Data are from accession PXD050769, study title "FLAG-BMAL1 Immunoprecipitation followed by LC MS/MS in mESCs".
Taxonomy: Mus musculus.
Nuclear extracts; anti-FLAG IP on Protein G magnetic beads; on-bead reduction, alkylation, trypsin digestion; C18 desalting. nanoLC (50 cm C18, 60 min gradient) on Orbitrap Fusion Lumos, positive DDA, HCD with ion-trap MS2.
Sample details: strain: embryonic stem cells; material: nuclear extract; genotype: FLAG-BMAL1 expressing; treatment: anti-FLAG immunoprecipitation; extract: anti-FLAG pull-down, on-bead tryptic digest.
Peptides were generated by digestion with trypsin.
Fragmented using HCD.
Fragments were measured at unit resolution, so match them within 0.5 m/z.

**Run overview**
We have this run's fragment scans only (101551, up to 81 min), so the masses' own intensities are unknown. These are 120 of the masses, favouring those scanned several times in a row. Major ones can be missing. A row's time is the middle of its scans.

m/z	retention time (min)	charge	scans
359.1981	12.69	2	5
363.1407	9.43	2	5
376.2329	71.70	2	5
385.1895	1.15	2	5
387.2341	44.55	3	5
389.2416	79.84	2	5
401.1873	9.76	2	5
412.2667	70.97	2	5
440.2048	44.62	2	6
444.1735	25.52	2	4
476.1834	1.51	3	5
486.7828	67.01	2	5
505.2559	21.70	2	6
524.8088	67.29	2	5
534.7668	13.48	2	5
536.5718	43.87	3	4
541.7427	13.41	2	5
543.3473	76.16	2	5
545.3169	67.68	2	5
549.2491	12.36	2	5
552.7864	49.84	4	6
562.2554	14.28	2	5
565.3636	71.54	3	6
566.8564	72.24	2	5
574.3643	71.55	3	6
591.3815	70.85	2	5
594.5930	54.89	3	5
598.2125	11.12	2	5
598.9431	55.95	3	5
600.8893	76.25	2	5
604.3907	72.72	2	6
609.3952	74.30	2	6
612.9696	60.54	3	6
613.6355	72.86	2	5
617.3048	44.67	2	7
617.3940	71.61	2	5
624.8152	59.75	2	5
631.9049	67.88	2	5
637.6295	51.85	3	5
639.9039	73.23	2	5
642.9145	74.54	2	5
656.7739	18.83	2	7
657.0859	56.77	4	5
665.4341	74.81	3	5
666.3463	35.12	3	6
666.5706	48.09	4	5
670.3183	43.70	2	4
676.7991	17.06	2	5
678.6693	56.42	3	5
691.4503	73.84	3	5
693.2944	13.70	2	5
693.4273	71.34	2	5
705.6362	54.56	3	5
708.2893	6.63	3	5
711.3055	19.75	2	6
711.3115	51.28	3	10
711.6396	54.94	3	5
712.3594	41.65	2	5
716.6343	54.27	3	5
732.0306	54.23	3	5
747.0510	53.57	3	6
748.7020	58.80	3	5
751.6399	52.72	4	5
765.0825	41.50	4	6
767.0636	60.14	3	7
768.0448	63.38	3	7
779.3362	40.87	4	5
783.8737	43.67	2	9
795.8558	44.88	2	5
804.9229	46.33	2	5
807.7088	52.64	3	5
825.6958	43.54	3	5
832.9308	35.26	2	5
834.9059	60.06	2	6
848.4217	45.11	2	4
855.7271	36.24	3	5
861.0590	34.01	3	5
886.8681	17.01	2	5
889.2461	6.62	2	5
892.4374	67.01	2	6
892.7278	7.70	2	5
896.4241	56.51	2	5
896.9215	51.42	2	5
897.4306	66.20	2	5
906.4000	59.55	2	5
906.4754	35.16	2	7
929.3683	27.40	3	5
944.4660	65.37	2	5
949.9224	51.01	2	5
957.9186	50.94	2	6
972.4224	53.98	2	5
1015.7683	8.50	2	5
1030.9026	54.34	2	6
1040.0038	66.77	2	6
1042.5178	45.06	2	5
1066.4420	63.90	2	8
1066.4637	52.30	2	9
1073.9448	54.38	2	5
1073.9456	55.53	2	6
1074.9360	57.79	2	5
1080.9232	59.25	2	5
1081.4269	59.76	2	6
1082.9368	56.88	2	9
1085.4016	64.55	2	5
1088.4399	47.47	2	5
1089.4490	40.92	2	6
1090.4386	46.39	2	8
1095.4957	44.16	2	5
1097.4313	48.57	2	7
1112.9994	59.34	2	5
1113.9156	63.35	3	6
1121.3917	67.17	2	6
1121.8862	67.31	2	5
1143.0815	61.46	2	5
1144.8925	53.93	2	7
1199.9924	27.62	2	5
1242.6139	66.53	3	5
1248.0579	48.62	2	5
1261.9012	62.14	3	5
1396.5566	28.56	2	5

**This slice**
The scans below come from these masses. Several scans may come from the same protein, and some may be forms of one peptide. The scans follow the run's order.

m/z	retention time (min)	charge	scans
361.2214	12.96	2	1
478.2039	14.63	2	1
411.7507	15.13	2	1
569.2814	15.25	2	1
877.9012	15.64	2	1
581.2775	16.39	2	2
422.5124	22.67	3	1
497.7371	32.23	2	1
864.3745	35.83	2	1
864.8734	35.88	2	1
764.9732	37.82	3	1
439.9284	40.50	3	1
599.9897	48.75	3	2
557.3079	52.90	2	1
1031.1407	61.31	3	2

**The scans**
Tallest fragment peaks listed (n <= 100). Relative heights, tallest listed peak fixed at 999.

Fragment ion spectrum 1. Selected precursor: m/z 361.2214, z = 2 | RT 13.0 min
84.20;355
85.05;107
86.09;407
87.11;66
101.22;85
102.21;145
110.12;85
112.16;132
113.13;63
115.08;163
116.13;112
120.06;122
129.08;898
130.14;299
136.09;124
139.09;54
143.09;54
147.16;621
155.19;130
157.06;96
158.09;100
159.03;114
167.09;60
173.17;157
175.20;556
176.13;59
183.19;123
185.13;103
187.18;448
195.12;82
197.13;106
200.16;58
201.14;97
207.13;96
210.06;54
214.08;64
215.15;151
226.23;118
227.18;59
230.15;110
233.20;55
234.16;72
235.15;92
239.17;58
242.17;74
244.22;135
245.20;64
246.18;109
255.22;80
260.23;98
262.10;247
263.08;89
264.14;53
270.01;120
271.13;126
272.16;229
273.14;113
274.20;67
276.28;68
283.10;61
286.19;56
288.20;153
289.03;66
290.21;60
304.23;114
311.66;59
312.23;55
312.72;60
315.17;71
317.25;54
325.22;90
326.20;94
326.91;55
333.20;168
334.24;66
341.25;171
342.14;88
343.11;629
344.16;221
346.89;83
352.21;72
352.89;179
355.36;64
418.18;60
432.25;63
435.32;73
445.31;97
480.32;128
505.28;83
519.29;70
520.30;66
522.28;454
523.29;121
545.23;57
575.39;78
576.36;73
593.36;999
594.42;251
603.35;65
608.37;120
Top candidate: GALVHPK
Match probability: 90%
Protein: Pericentrin (Pcnt, P48725)
Assigned peaks: y5 at 593.36, b2 at 129.08, y1 at 147.16, immonium L/I at 86.09, y5 M+1 at 594.42, b4 at 341.25, y2 at 244.22, y4 at 480.32, y2-H2O at 226.23, immonium H at 110.12, b6 at 575.39, b3 at 242.17

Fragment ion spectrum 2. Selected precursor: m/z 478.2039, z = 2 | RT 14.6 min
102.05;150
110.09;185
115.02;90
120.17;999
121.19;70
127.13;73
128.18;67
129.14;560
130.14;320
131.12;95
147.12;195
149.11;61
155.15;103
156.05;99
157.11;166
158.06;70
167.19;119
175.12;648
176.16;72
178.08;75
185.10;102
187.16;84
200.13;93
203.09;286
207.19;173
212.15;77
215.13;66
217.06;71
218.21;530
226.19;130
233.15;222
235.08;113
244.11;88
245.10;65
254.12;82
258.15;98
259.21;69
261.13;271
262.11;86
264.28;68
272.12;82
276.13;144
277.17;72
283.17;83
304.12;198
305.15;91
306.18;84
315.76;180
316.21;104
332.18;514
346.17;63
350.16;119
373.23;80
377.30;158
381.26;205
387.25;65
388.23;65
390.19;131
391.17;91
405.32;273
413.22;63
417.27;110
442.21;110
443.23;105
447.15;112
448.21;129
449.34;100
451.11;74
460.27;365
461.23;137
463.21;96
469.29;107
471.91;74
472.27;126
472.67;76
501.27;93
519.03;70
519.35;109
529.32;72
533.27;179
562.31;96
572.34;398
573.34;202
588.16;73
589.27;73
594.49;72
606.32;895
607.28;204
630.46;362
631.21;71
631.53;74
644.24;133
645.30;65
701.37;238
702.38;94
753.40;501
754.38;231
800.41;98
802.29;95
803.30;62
Top candidate: DSFSENEK
Match probability: 99%
Protein: Pre-mRNA-splicing factor CWC22 homolog (Cwc22, Q8C5N3)
Assigned peaks: immonium F at 120.17, y5 at 606.32, a2 at 175.12, y1-H2O at 129.14, b3-H2O at 332.18, y6 at 753.40, b2 at 203.09, y6 M+1 at 754.38, y5 M+1 at 607.28, y1 at 147.12, y2 at 276.13, y3 at 390.19, b3 at 350.16, y4 at 519.35, prec-H2O²⁺ at 469.29, b2-H2O at 185.10, y3-NH3 at 373.23

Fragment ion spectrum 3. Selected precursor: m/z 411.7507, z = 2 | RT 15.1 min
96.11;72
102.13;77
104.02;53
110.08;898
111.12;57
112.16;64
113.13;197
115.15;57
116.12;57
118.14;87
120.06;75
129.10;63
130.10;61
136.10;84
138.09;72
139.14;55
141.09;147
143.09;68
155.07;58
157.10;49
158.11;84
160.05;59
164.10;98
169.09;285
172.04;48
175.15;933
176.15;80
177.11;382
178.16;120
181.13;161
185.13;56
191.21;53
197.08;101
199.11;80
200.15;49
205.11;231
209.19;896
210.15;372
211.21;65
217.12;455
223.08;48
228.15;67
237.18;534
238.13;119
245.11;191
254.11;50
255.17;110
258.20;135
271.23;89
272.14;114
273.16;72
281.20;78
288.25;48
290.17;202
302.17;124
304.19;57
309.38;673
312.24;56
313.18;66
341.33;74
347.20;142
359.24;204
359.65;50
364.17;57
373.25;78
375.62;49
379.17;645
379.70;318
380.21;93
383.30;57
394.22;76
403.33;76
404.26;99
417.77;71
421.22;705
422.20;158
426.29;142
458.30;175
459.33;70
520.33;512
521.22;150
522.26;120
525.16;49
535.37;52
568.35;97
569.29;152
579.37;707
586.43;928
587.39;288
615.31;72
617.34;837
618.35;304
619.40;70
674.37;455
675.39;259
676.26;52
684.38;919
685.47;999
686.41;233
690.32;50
Top candidate: HVQGILR
Match probability: 90%
Protein: Small nuclear ribonucleoprotein G (Snrpg, P62309)
Assigned peaks: y6 at 685.47, y1 at 175.15, y5 at 586.43, a2 at 209.19, b2 at 237.18, y5 M+1 at 587.39, y6 M+1 at 686.41, y4 at 458.30, b3-H2O at 347.20, b4-H2O at 404.26, y2-NH3 at 271.23, y1-NH3 at 158.11, y4 M+1 at 459.33, y3-H2O at 383.30, b5 at 535.37, y1-H2O at 157.10, y2 at 288.25

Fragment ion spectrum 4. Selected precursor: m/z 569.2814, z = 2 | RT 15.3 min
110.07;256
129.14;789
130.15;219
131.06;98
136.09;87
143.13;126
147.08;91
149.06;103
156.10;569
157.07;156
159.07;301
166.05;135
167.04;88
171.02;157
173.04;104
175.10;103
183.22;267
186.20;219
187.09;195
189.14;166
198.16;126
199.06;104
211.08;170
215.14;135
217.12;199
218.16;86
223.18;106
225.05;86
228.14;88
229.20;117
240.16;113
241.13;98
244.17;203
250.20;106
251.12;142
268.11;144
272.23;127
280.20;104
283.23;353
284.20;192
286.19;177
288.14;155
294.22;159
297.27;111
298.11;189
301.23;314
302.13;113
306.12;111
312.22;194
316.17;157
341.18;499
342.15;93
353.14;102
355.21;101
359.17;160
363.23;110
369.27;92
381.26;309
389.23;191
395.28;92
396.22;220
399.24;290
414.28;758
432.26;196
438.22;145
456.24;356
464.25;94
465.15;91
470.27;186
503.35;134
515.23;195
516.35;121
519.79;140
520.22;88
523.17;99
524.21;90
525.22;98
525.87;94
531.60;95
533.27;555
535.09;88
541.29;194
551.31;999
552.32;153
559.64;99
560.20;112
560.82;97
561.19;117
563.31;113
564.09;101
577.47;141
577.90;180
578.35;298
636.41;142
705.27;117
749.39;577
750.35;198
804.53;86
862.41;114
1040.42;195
Top candidate: no peptide assigned

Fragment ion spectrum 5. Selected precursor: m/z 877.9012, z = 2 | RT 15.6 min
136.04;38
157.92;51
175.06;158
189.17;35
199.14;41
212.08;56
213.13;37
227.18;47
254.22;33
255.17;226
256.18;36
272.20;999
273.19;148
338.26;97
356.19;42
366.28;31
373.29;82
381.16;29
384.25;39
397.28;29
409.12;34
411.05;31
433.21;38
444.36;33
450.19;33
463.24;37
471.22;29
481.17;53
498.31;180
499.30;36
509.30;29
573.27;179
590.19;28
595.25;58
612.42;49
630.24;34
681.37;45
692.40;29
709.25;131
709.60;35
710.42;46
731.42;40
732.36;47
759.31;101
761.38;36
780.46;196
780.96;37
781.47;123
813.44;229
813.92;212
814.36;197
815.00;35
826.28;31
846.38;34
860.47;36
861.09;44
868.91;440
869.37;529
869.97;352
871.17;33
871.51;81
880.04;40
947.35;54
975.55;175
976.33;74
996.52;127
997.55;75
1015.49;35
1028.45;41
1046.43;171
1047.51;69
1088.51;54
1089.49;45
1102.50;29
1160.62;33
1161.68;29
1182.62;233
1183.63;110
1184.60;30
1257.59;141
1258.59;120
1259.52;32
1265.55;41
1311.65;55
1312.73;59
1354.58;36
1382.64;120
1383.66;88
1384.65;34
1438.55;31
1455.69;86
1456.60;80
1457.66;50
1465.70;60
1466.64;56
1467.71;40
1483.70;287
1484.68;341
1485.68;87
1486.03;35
Top candidate: ESRAEGESEAPNPEPR
Match probability: 99%
Protein: a variant or close relative of Serine/arginine-rich splicing factor 4 (Srsf4, Q8VE97)
Assigned peaks: y2 at 272.20, prec-H2O²⁺ at 869.37, b14 at 1483.70, y11 at 1182.62, y15²⁺ at 813.44, y2-NH3 at 255.17, y7 at 780.46, y4 at 498.31, b5 at 573.27, b9 at 975.55, b10 at 1046.43, y1 at 175.06, b12 at 1257.59, y6 at 709.25, y9 at 996.52, y13 at 1382.64, b12 M+1 at 1258.59, y11 M+1 at 1183.63, b7 at 759.31, y13 M+1 at 1383.66, a14 at 1455.69, b3 at 373.29, y9 M+1 at 997.55, b10 M+1 at 1047.51, b14-H2O at 1465.70, y5-NH3 at 595.25, y12 at 1311.65, b3-NH3 at 356.19, b2-H2O at 199.14, b10-H2O at 1028.45, a7 at 731.42, y3-NH3 at 384.25, b13 at 1354.58, y4 M+1 at 499.30, a2 at 189.17, b6 at 630.24, b8 at 846.38, b4 at 444.36, y2-H2O at 254.22

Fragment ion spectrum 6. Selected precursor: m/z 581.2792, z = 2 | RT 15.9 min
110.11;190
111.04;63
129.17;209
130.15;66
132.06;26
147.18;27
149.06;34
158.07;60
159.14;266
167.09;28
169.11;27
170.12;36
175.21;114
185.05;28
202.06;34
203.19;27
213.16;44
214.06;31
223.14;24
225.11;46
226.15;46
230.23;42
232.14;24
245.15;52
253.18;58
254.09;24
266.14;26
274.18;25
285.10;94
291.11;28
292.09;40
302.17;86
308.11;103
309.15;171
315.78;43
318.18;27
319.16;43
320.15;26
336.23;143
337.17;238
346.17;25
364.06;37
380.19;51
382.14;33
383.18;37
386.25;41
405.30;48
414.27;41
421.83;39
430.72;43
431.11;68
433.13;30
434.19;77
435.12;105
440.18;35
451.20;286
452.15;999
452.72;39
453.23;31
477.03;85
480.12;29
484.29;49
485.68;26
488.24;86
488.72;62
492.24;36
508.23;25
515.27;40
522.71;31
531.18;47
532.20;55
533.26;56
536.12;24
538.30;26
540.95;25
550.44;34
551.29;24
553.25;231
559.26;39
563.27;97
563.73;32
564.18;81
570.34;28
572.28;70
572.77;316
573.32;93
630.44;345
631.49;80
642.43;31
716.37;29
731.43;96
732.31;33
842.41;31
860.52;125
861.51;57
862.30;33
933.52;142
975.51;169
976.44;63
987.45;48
Top candidate: WDETPKTER
Match probability: 95%
Protein: Splicing factor 3B subunit 1 (Sf3b1, Q99NB9)
Assigned peaks: y5 at 630.44, prec-H2O²⁺ at 572.77, y8 at 975.51, y7 at 860.52, y1 at 175.21, y6 at 731.43, b2-NH3 at 285.10, b2 at 302.17, y8²⁺ at 488.24, y5 M+1 at 631.49, y8 M+1 at 976.44, y7 M+1 at 861.51, y4 at 533.26, b4 at 532.20, y3 at 405.30, b8 at 987.45, y6 M+1 at 732.31, a2 at 274.18

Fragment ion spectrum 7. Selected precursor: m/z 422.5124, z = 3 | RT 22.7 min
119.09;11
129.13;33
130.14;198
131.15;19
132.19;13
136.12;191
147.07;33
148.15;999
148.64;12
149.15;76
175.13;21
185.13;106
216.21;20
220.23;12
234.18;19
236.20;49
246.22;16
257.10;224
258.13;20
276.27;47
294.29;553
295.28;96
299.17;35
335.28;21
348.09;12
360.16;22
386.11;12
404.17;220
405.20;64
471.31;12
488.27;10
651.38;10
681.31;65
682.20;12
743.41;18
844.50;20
Top candidate: DSDC[+57.0215]HYLEAR
Match probability: 90%
Protein: Dual specificity protein kinase CLK4 (Clk4, O35493)
Assigned peaks: immonium Y at 136.12, b2-H2O at 185.13, b5-H2O²⁺ at 299.17, y5 at 651.38

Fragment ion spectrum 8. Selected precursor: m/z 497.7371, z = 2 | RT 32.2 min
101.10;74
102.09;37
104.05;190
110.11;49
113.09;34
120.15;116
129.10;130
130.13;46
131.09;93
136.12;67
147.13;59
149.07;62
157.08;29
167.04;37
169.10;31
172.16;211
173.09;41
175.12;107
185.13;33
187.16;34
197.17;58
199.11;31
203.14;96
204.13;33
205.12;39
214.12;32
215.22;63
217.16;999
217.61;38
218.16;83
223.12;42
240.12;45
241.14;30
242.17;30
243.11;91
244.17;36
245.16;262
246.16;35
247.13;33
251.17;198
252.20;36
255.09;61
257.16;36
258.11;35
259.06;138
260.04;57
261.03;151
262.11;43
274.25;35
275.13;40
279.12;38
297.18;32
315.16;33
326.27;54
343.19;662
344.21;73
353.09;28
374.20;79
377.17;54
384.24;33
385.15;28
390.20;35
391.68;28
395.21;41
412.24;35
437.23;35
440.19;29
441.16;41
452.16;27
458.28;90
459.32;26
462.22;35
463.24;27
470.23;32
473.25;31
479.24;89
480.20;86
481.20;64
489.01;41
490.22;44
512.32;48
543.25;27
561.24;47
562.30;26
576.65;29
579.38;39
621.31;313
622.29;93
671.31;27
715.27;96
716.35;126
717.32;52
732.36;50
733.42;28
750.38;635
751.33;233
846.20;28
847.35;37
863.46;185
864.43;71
Top candidate: MLEYDPAR
Match probability: 99%
Protein: Dual specificity protein kinase CLK4 (Clk4, O35493)
Assigned peaks: a2 at 217.16, y3 at 343.19, y6 at 750.38, y5 at 621.31, b2 at 245.16, y6 M+1 at 751.33, y7 at 863.46, y1 at 175.12, y5 M+1 at 622.29, y4 at 458.28, b3 at 374.20, y7 M+1 at 864.43, immonium Y at 136.12, y2 at 246.16, y4 M+1 at 459.32

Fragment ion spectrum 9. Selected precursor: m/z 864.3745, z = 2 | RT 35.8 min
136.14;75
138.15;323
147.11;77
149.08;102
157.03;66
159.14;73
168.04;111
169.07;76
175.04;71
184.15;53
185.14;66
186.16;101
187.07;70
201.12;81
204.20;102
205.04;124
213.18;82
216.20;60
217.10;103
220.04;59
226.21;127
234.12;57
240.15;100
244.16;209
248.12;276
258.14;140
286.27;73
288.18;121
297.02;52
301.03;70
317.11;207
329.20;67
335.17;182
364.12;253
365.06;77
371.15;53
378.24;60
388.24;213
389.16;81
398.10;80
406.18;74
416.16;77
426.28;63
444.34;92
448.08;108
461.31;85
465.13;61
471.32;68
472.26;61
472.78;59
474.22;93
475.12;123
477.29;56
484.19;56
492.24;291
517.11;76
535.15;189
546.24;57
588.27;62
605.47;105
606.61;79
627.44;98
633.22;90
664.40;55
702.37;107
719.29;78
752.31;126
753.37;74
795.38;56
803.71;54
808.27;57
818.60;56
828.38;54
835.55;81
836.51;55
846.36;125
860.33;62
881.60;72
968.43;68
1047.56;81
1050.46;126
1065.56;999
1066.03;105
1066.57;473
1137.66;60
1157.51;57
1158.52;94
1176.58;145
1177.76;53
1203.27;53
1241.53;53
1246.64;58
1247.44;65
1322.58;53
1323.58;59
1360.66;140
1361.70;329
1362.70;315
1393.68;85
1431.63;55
Top candidate: SC[+57.0215]SAEQPSEFIQC[+57.0215]GK
Match probability: 99%
Protein: Predicted gene 14391 (Gm6710, A2ART0)
Assigned peaks: y9 at 1065.56, y4 at 492.24, b2 at 248.12, y3 at 364.12, b4-H2O at 388.24, b3-H2O at 317.11, b5 at 535.15, b3 at 335.17, y10-NH3 at 1176.58, y6 at 752.31, y4-NH3 at 475.12, y5 at 605.47, y2 at 204.20, y2-H2O at 186.16, y4-H2O at 474.22, y12 at 1393.68, y9-H2O at 1047.56, y3 M+1 at 365.06, y1 at 147.11, b5-H2O at 517.11, b4 at 406.18, y6 M+1 at 753.37, y8 at 968.43, a4 at 378.24, a2 at 220.04, y11 at 1322.58, y10-NH3 M+1 at 1177.76

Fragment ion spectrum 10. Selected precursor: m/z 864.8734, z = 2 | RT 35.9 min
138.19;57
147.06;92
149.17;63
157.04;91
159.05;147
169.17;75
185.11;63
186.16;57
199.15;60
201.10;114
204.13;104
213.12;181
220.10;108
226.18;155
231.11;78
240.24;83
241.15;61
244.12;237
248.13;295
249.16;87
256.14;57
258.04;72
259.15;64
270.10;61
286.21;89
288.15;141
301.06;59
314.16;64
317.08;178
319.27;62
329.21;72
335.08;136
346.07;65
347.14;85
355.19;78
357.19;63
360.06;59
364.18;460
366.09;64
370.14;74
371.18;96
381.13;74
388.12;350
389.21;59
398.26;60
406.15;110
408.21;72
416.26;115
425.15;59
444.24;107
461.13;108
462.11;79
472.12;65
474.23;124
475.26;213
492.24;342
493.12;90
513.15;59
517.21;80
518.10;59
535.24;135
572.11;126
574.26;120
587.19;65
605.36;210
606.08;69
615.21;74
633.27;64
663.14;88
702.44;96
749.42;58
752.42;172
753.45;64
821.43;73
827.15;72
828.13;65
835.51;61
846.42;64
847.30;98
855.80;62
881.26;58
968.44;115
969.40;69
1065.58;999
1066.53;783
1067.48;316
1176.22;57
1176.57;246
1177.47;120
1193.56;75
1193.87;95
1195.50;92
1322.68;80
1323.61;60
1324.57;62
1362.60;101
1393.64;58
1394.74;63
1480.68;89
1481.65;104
Top candidate: SC[+57.0215]SAEQPSEFIQC[+57.0215]GK with an M+1 precursor
Match probability: 99%
Protein: Predicted gene 14391 (Gm6710, A2ART0)
Assigned peaks: y9 at 1065.58, y9 M+1 at 1066.53, y3 at 364.18, b4-H2O at 388.12, y4 at 492.24, b2 at 248.13, y10-NH3 at 1176.57, y4-NH3 at 475.26, y5 at 605.36, b3-H2O at 317.08, y6 at 752.42, b3 at 335.08, b5 at 535.24, y4-H2O at 474.23, y10-NH3 M+1 at 1177.47, y8 at 968.44, b4 at 406.15, a2 at 220.10, y2 at 204.13, b8 at 847.30, y1 at 147.06, y4 M+1 at 493.12, y13 at 1480.68, b6 at 663.14, y3-NH3 at 347.14, b5-H2O at 517.21, y11 at 1322.68, b2-NH3 at 231.11, y10 at 1193.56, y8 M+1 at 969.40, y6 M+1 at 753.45, y12 M+1 at 1394.74, y11 M+1 at 1323.61, b4-H2O M+1 at 389.21, y12 at 1393.64

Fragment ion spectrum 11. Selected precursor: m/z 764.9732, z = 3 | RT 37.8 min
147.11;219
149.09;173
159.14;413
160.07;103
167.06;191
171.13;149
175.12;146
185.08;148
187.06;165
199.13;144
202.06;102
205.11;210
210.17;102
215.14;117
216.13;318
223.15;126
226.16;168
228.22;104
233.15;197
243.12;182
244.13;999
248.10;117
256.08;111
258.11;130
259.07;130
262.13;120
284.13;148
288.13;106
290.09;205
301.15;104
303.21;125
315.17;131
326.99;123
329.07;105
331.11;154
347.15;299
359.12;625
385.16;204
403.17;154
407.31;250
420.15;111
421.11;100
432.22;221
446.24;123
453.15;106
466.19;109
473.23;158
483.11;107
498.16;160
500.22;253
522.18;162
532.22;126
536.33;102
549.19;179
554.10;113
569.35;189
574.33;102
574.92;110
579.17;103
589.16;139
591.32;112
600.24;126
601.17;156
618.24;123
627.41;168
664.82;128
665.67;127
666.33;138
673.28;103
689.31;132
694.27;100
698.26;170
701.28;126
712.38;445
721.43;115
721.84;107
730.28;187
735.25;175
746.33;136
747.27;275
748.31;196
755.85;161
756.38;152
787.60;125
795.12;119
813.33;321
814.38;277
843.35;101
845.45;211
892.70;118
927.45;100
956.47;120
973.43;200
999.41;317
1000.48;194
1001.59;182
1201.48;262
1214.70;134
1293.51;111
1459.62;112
Top candidate: EMC[+57.0215]EGLLEESDGEDEHEAGR with an M+1 precursor
Match probability: 99%
Protein: Ribosome biogenesis protein NOP53 (Nop53, Q8BK35)
Assigned peaks: y7 at 813.33, y9 at 999.41, y11 at 1201.48, y9²⁺ at 500.22, y7²⁺ at 407.31, y4 at 432.22, y9 M+1 at 1000.48, y5 at 569.35, y13²⁺ at 730.28, b2-H2O at 243.12, y6 at 698.26, a4 at 522.18, y11²⁺ at 601.17, y1 at 175.12, b5-H2O at 589.16, y3 at 303.21, y2-NH3 at 215.14, y13 at 1459.62, b11 at 1293.51, a5 at 579.17, y15²⁺ at 843.35

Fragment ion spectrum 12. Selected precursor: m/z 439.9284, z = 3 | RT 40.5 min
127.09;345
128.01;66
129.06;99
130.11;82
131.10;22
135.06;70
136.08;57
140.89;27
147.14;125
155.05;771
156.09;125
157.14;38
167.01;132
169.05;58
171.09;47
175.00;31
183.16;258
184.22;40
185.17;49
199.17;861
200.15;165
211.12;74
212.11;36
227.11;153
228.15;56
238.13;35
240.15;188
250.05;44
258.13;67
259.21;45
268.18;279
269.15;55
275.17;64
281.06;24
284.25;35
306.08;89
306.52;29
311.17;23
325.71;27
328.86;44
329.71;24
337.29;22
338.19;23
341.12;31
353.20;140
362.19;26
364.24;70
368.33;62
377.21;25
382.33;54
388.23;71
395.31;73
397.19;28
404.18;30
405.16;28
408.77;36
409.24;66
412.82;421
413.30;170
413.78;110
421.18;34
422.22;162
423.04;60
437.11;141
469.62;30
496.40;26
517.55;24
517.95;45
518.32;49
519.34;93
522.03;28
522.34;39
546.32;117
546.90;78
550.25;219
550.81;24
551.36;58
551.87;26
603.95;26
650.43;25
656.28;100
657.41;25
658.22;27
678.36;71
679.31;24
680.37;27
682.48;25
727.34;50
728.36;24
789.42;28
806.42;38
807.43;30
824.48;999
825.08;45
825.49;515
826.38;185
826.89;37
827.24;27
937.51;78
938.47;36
Top candidate: ILGPIPAHMIQK
Match probability: 99%
Protein: Dual specificity protein kinase CLK4 (Clk4, O35493)
Assigned peaks: y7 at 824.48, a2 at 199.17, y7²⁺ at 412.82, b2 at 227.11, y1 at 147.14, y10²⁺ at 546.32, y5 at 656.28, y1-H2O or y2-H2O²⁺ at 129.06, y4 at 519.34, y8 at 937.51, y3 at 388.23, y2 at 275.17, y6 at 727.34, y8 M+1 at 938.47, b3 at 284.25, y5 M+1 at 657.41, y6 M+1 at 728.36

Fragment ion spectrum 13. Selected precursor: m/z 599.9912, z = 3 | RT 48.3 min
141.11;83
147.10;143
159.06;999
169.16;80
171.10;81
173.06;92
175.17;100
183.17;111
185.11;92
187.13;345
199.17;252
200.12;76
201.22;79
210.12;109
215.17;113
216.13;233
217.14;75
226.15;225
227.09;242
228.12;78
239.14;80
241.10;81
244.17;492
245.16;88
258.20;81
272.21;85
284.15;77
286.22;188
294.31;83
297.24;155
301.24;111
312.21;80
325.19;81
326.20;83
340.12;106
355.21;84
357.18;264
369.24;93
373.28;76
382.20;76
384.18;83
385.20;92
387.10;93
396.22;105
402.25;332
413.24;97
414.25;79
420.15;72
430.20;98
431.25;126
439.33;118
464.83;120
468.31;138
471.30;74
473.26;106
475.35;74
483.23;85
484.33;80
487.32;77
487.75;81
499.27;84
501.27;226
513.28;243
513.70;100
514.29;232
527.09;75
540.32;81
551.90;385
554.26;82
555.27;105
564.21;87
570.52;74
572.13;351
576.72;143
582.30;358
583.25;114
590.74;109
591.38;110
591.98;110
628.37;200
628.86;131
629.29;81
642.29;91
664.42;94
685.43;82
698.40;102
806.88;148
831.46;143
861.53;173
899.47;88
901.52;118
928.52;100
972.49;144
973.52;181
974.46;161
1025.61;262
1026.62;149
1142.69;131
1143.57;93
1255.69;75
Top candidate: SVNEILGLAESSPKEPK
Match probability: 99%
Protein: Caspase activity and apoptosis inhibitor 1 (Caap1, Q8VDY9)
Assigned peaks: a2 at 159.06, y2 at 244.17, y11²⁺ at 572.13, b2 at 187.13, a4 at 402.25, y4 at 501.27, y2-H2O at 226.15, y12²⁺ or a6 at 628.37, y9 at 972.49, y1 at 147.10, y11 at 1142.69, y8 at 901.52, b3 or y8³⁺ at 301.24, b12-H2O²⁺ at 591.98, b10²⁺ at 513.70, b4 at 430.20, y11 M+1 at 1143.57, y3-H2O at 355.21, y6 at 685.43, b2-H2O at 169.16, b3-NH3 at 284.15, y3 at 373.28, y12 at 1255.69

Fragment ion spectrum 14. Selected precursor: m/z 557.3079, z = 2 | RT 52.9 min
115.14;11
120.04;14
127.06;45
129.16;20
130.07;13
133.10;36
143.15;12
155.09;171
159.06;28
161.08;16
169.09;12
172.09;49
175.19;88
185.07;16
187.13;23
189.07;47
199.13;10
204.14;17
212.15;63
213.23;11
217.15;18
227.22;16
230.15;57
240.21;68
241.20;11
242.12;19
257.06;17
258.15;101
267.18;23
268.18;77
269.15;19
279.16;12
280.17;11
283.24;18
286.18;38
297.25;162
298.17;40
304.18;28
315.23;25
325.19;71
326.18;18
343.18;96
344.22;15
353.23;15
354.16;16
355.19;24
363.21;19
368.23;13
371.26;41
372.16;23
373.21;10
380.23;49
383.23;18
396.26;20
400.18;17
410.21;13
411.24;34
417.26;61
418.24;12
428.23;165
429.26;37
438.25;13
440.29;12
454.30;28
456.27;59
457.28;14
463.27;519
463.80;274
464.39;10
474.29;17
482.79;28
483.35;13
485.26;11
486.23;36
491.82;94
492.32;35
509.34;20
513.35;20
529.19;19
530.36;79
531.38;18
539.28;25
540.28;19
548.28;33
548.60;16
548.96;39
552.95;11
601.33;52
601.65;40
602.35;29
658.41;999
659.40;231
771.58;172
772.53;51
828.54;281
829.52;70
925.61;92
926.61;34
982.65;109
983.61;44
Top candidate: MGPGIGAILER
Match probability: 99%
Protein: Myelin expression factor 2 (Myef2, Q8C854)
Assigned peaks: y6 at 658.41, y9²⁺ at 463.27, y8 at 828.54, y6 M+1 at 659.40, y7 at 771.58, a5 at 428.23, y10 at 982.65, a3 at 258.15, b4 at 343.18, y10²⁺ at 491.82, y9 at 925.61, y1 at 175.19, y4 at 530.36, b3-H2O at 268.18, b4-H2O at 325.19, y8 M+1 at 829.52, y3 at 417.26, b5 at 456.27, y5 at 601.33, y7 M+1 at 772.53, b2 at 189.07, y10 M+1 at 983.61, y9 M+1 at 926.61, y2 at 304.18, a4 at 315.23, y4 M+1 at 531.38, b5 M+1 at 457.28, y3 M+1 at 418.24

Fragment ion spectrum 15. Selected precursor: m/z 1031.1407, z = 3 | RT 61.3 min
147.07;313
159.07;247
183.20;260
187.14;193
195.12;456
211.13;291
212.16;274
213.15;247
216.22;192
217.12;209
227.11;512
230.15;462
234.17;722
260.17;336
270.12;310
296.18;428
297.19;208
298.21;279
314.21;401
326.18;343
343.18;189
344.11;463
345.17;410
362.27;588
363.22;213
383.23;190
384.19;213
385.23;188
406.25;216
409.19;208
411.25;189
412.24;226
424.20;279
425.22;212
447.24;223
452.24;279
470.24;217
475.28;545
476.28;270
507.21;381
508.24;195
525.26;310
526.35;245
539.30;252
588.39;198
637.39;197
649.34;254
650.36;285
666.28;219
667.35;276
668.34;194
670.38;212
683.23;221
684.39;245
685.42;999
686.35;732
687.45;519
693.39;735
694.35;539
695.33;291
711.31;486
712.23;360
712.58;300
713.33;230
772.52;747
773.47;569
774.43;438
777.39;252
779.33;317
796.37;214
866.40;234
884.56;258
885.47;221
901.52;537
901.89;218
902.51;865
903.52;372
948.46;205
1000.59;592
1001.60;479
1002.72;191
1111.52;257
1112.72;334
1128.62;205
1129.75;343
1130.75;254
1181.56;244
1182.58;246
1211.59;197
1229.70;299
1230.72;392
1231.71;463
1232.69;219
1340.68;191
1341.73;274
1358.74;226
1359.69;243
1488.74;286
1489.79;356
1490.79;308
Top candidate: unidentified

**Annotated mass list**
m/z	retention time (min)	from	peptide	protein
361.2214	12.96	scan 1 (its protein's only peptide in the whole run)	GALVHPK	Pcnt (rests on one peptide)
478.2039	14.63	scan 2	DSFSENEK	Cwc22
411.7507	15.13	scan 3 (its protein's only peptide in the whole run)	HVQGILR	Snrpg (rests on one peptide)
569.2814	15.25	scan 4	not assigned	-
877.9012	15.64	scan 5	ESRAEGESEAPNPEPR	a variant or close relative of Srsf4
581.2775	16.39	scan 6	WDETPKTER	Sf3b1
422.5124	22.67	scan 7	DSDC[+57.0215]HYLEAR	Clk4
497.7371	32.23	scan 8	MLEYDPAR	Clk4
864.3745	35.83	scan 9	SC[+57.0215]SAEQPSEFIQC[+57.0215]GK	Predicted gene 14391 (A2ART0)
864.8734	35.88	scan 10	SC[+57.0215]SAEQPSEFIQC[+57.0215]GK with an M+1 precursor	Predicted gene 14391 (A2ART0)
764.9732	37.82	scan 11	EMC[+57.0215]EGLLEESDGEDEHEAGR with an M+1 precursor	Nop53
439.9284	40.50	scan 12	ILGPIPAHMIQK	Clk4
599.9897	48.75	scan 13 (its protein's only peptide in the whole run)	SVNEILGLAESSPKEPK	Caap1 (rests on one peptide)
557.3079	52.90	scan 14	MGPGIGAILER	Myef2
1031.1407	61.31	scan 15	not assigned	-

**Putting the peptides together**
- Scans 7, 8 and 12: 3 peptides of Dual specificity protein kinase CLK4 (Clk4, O35493). These scans cover residues 51-60, 392-403 and 455-462 of its 481 residues.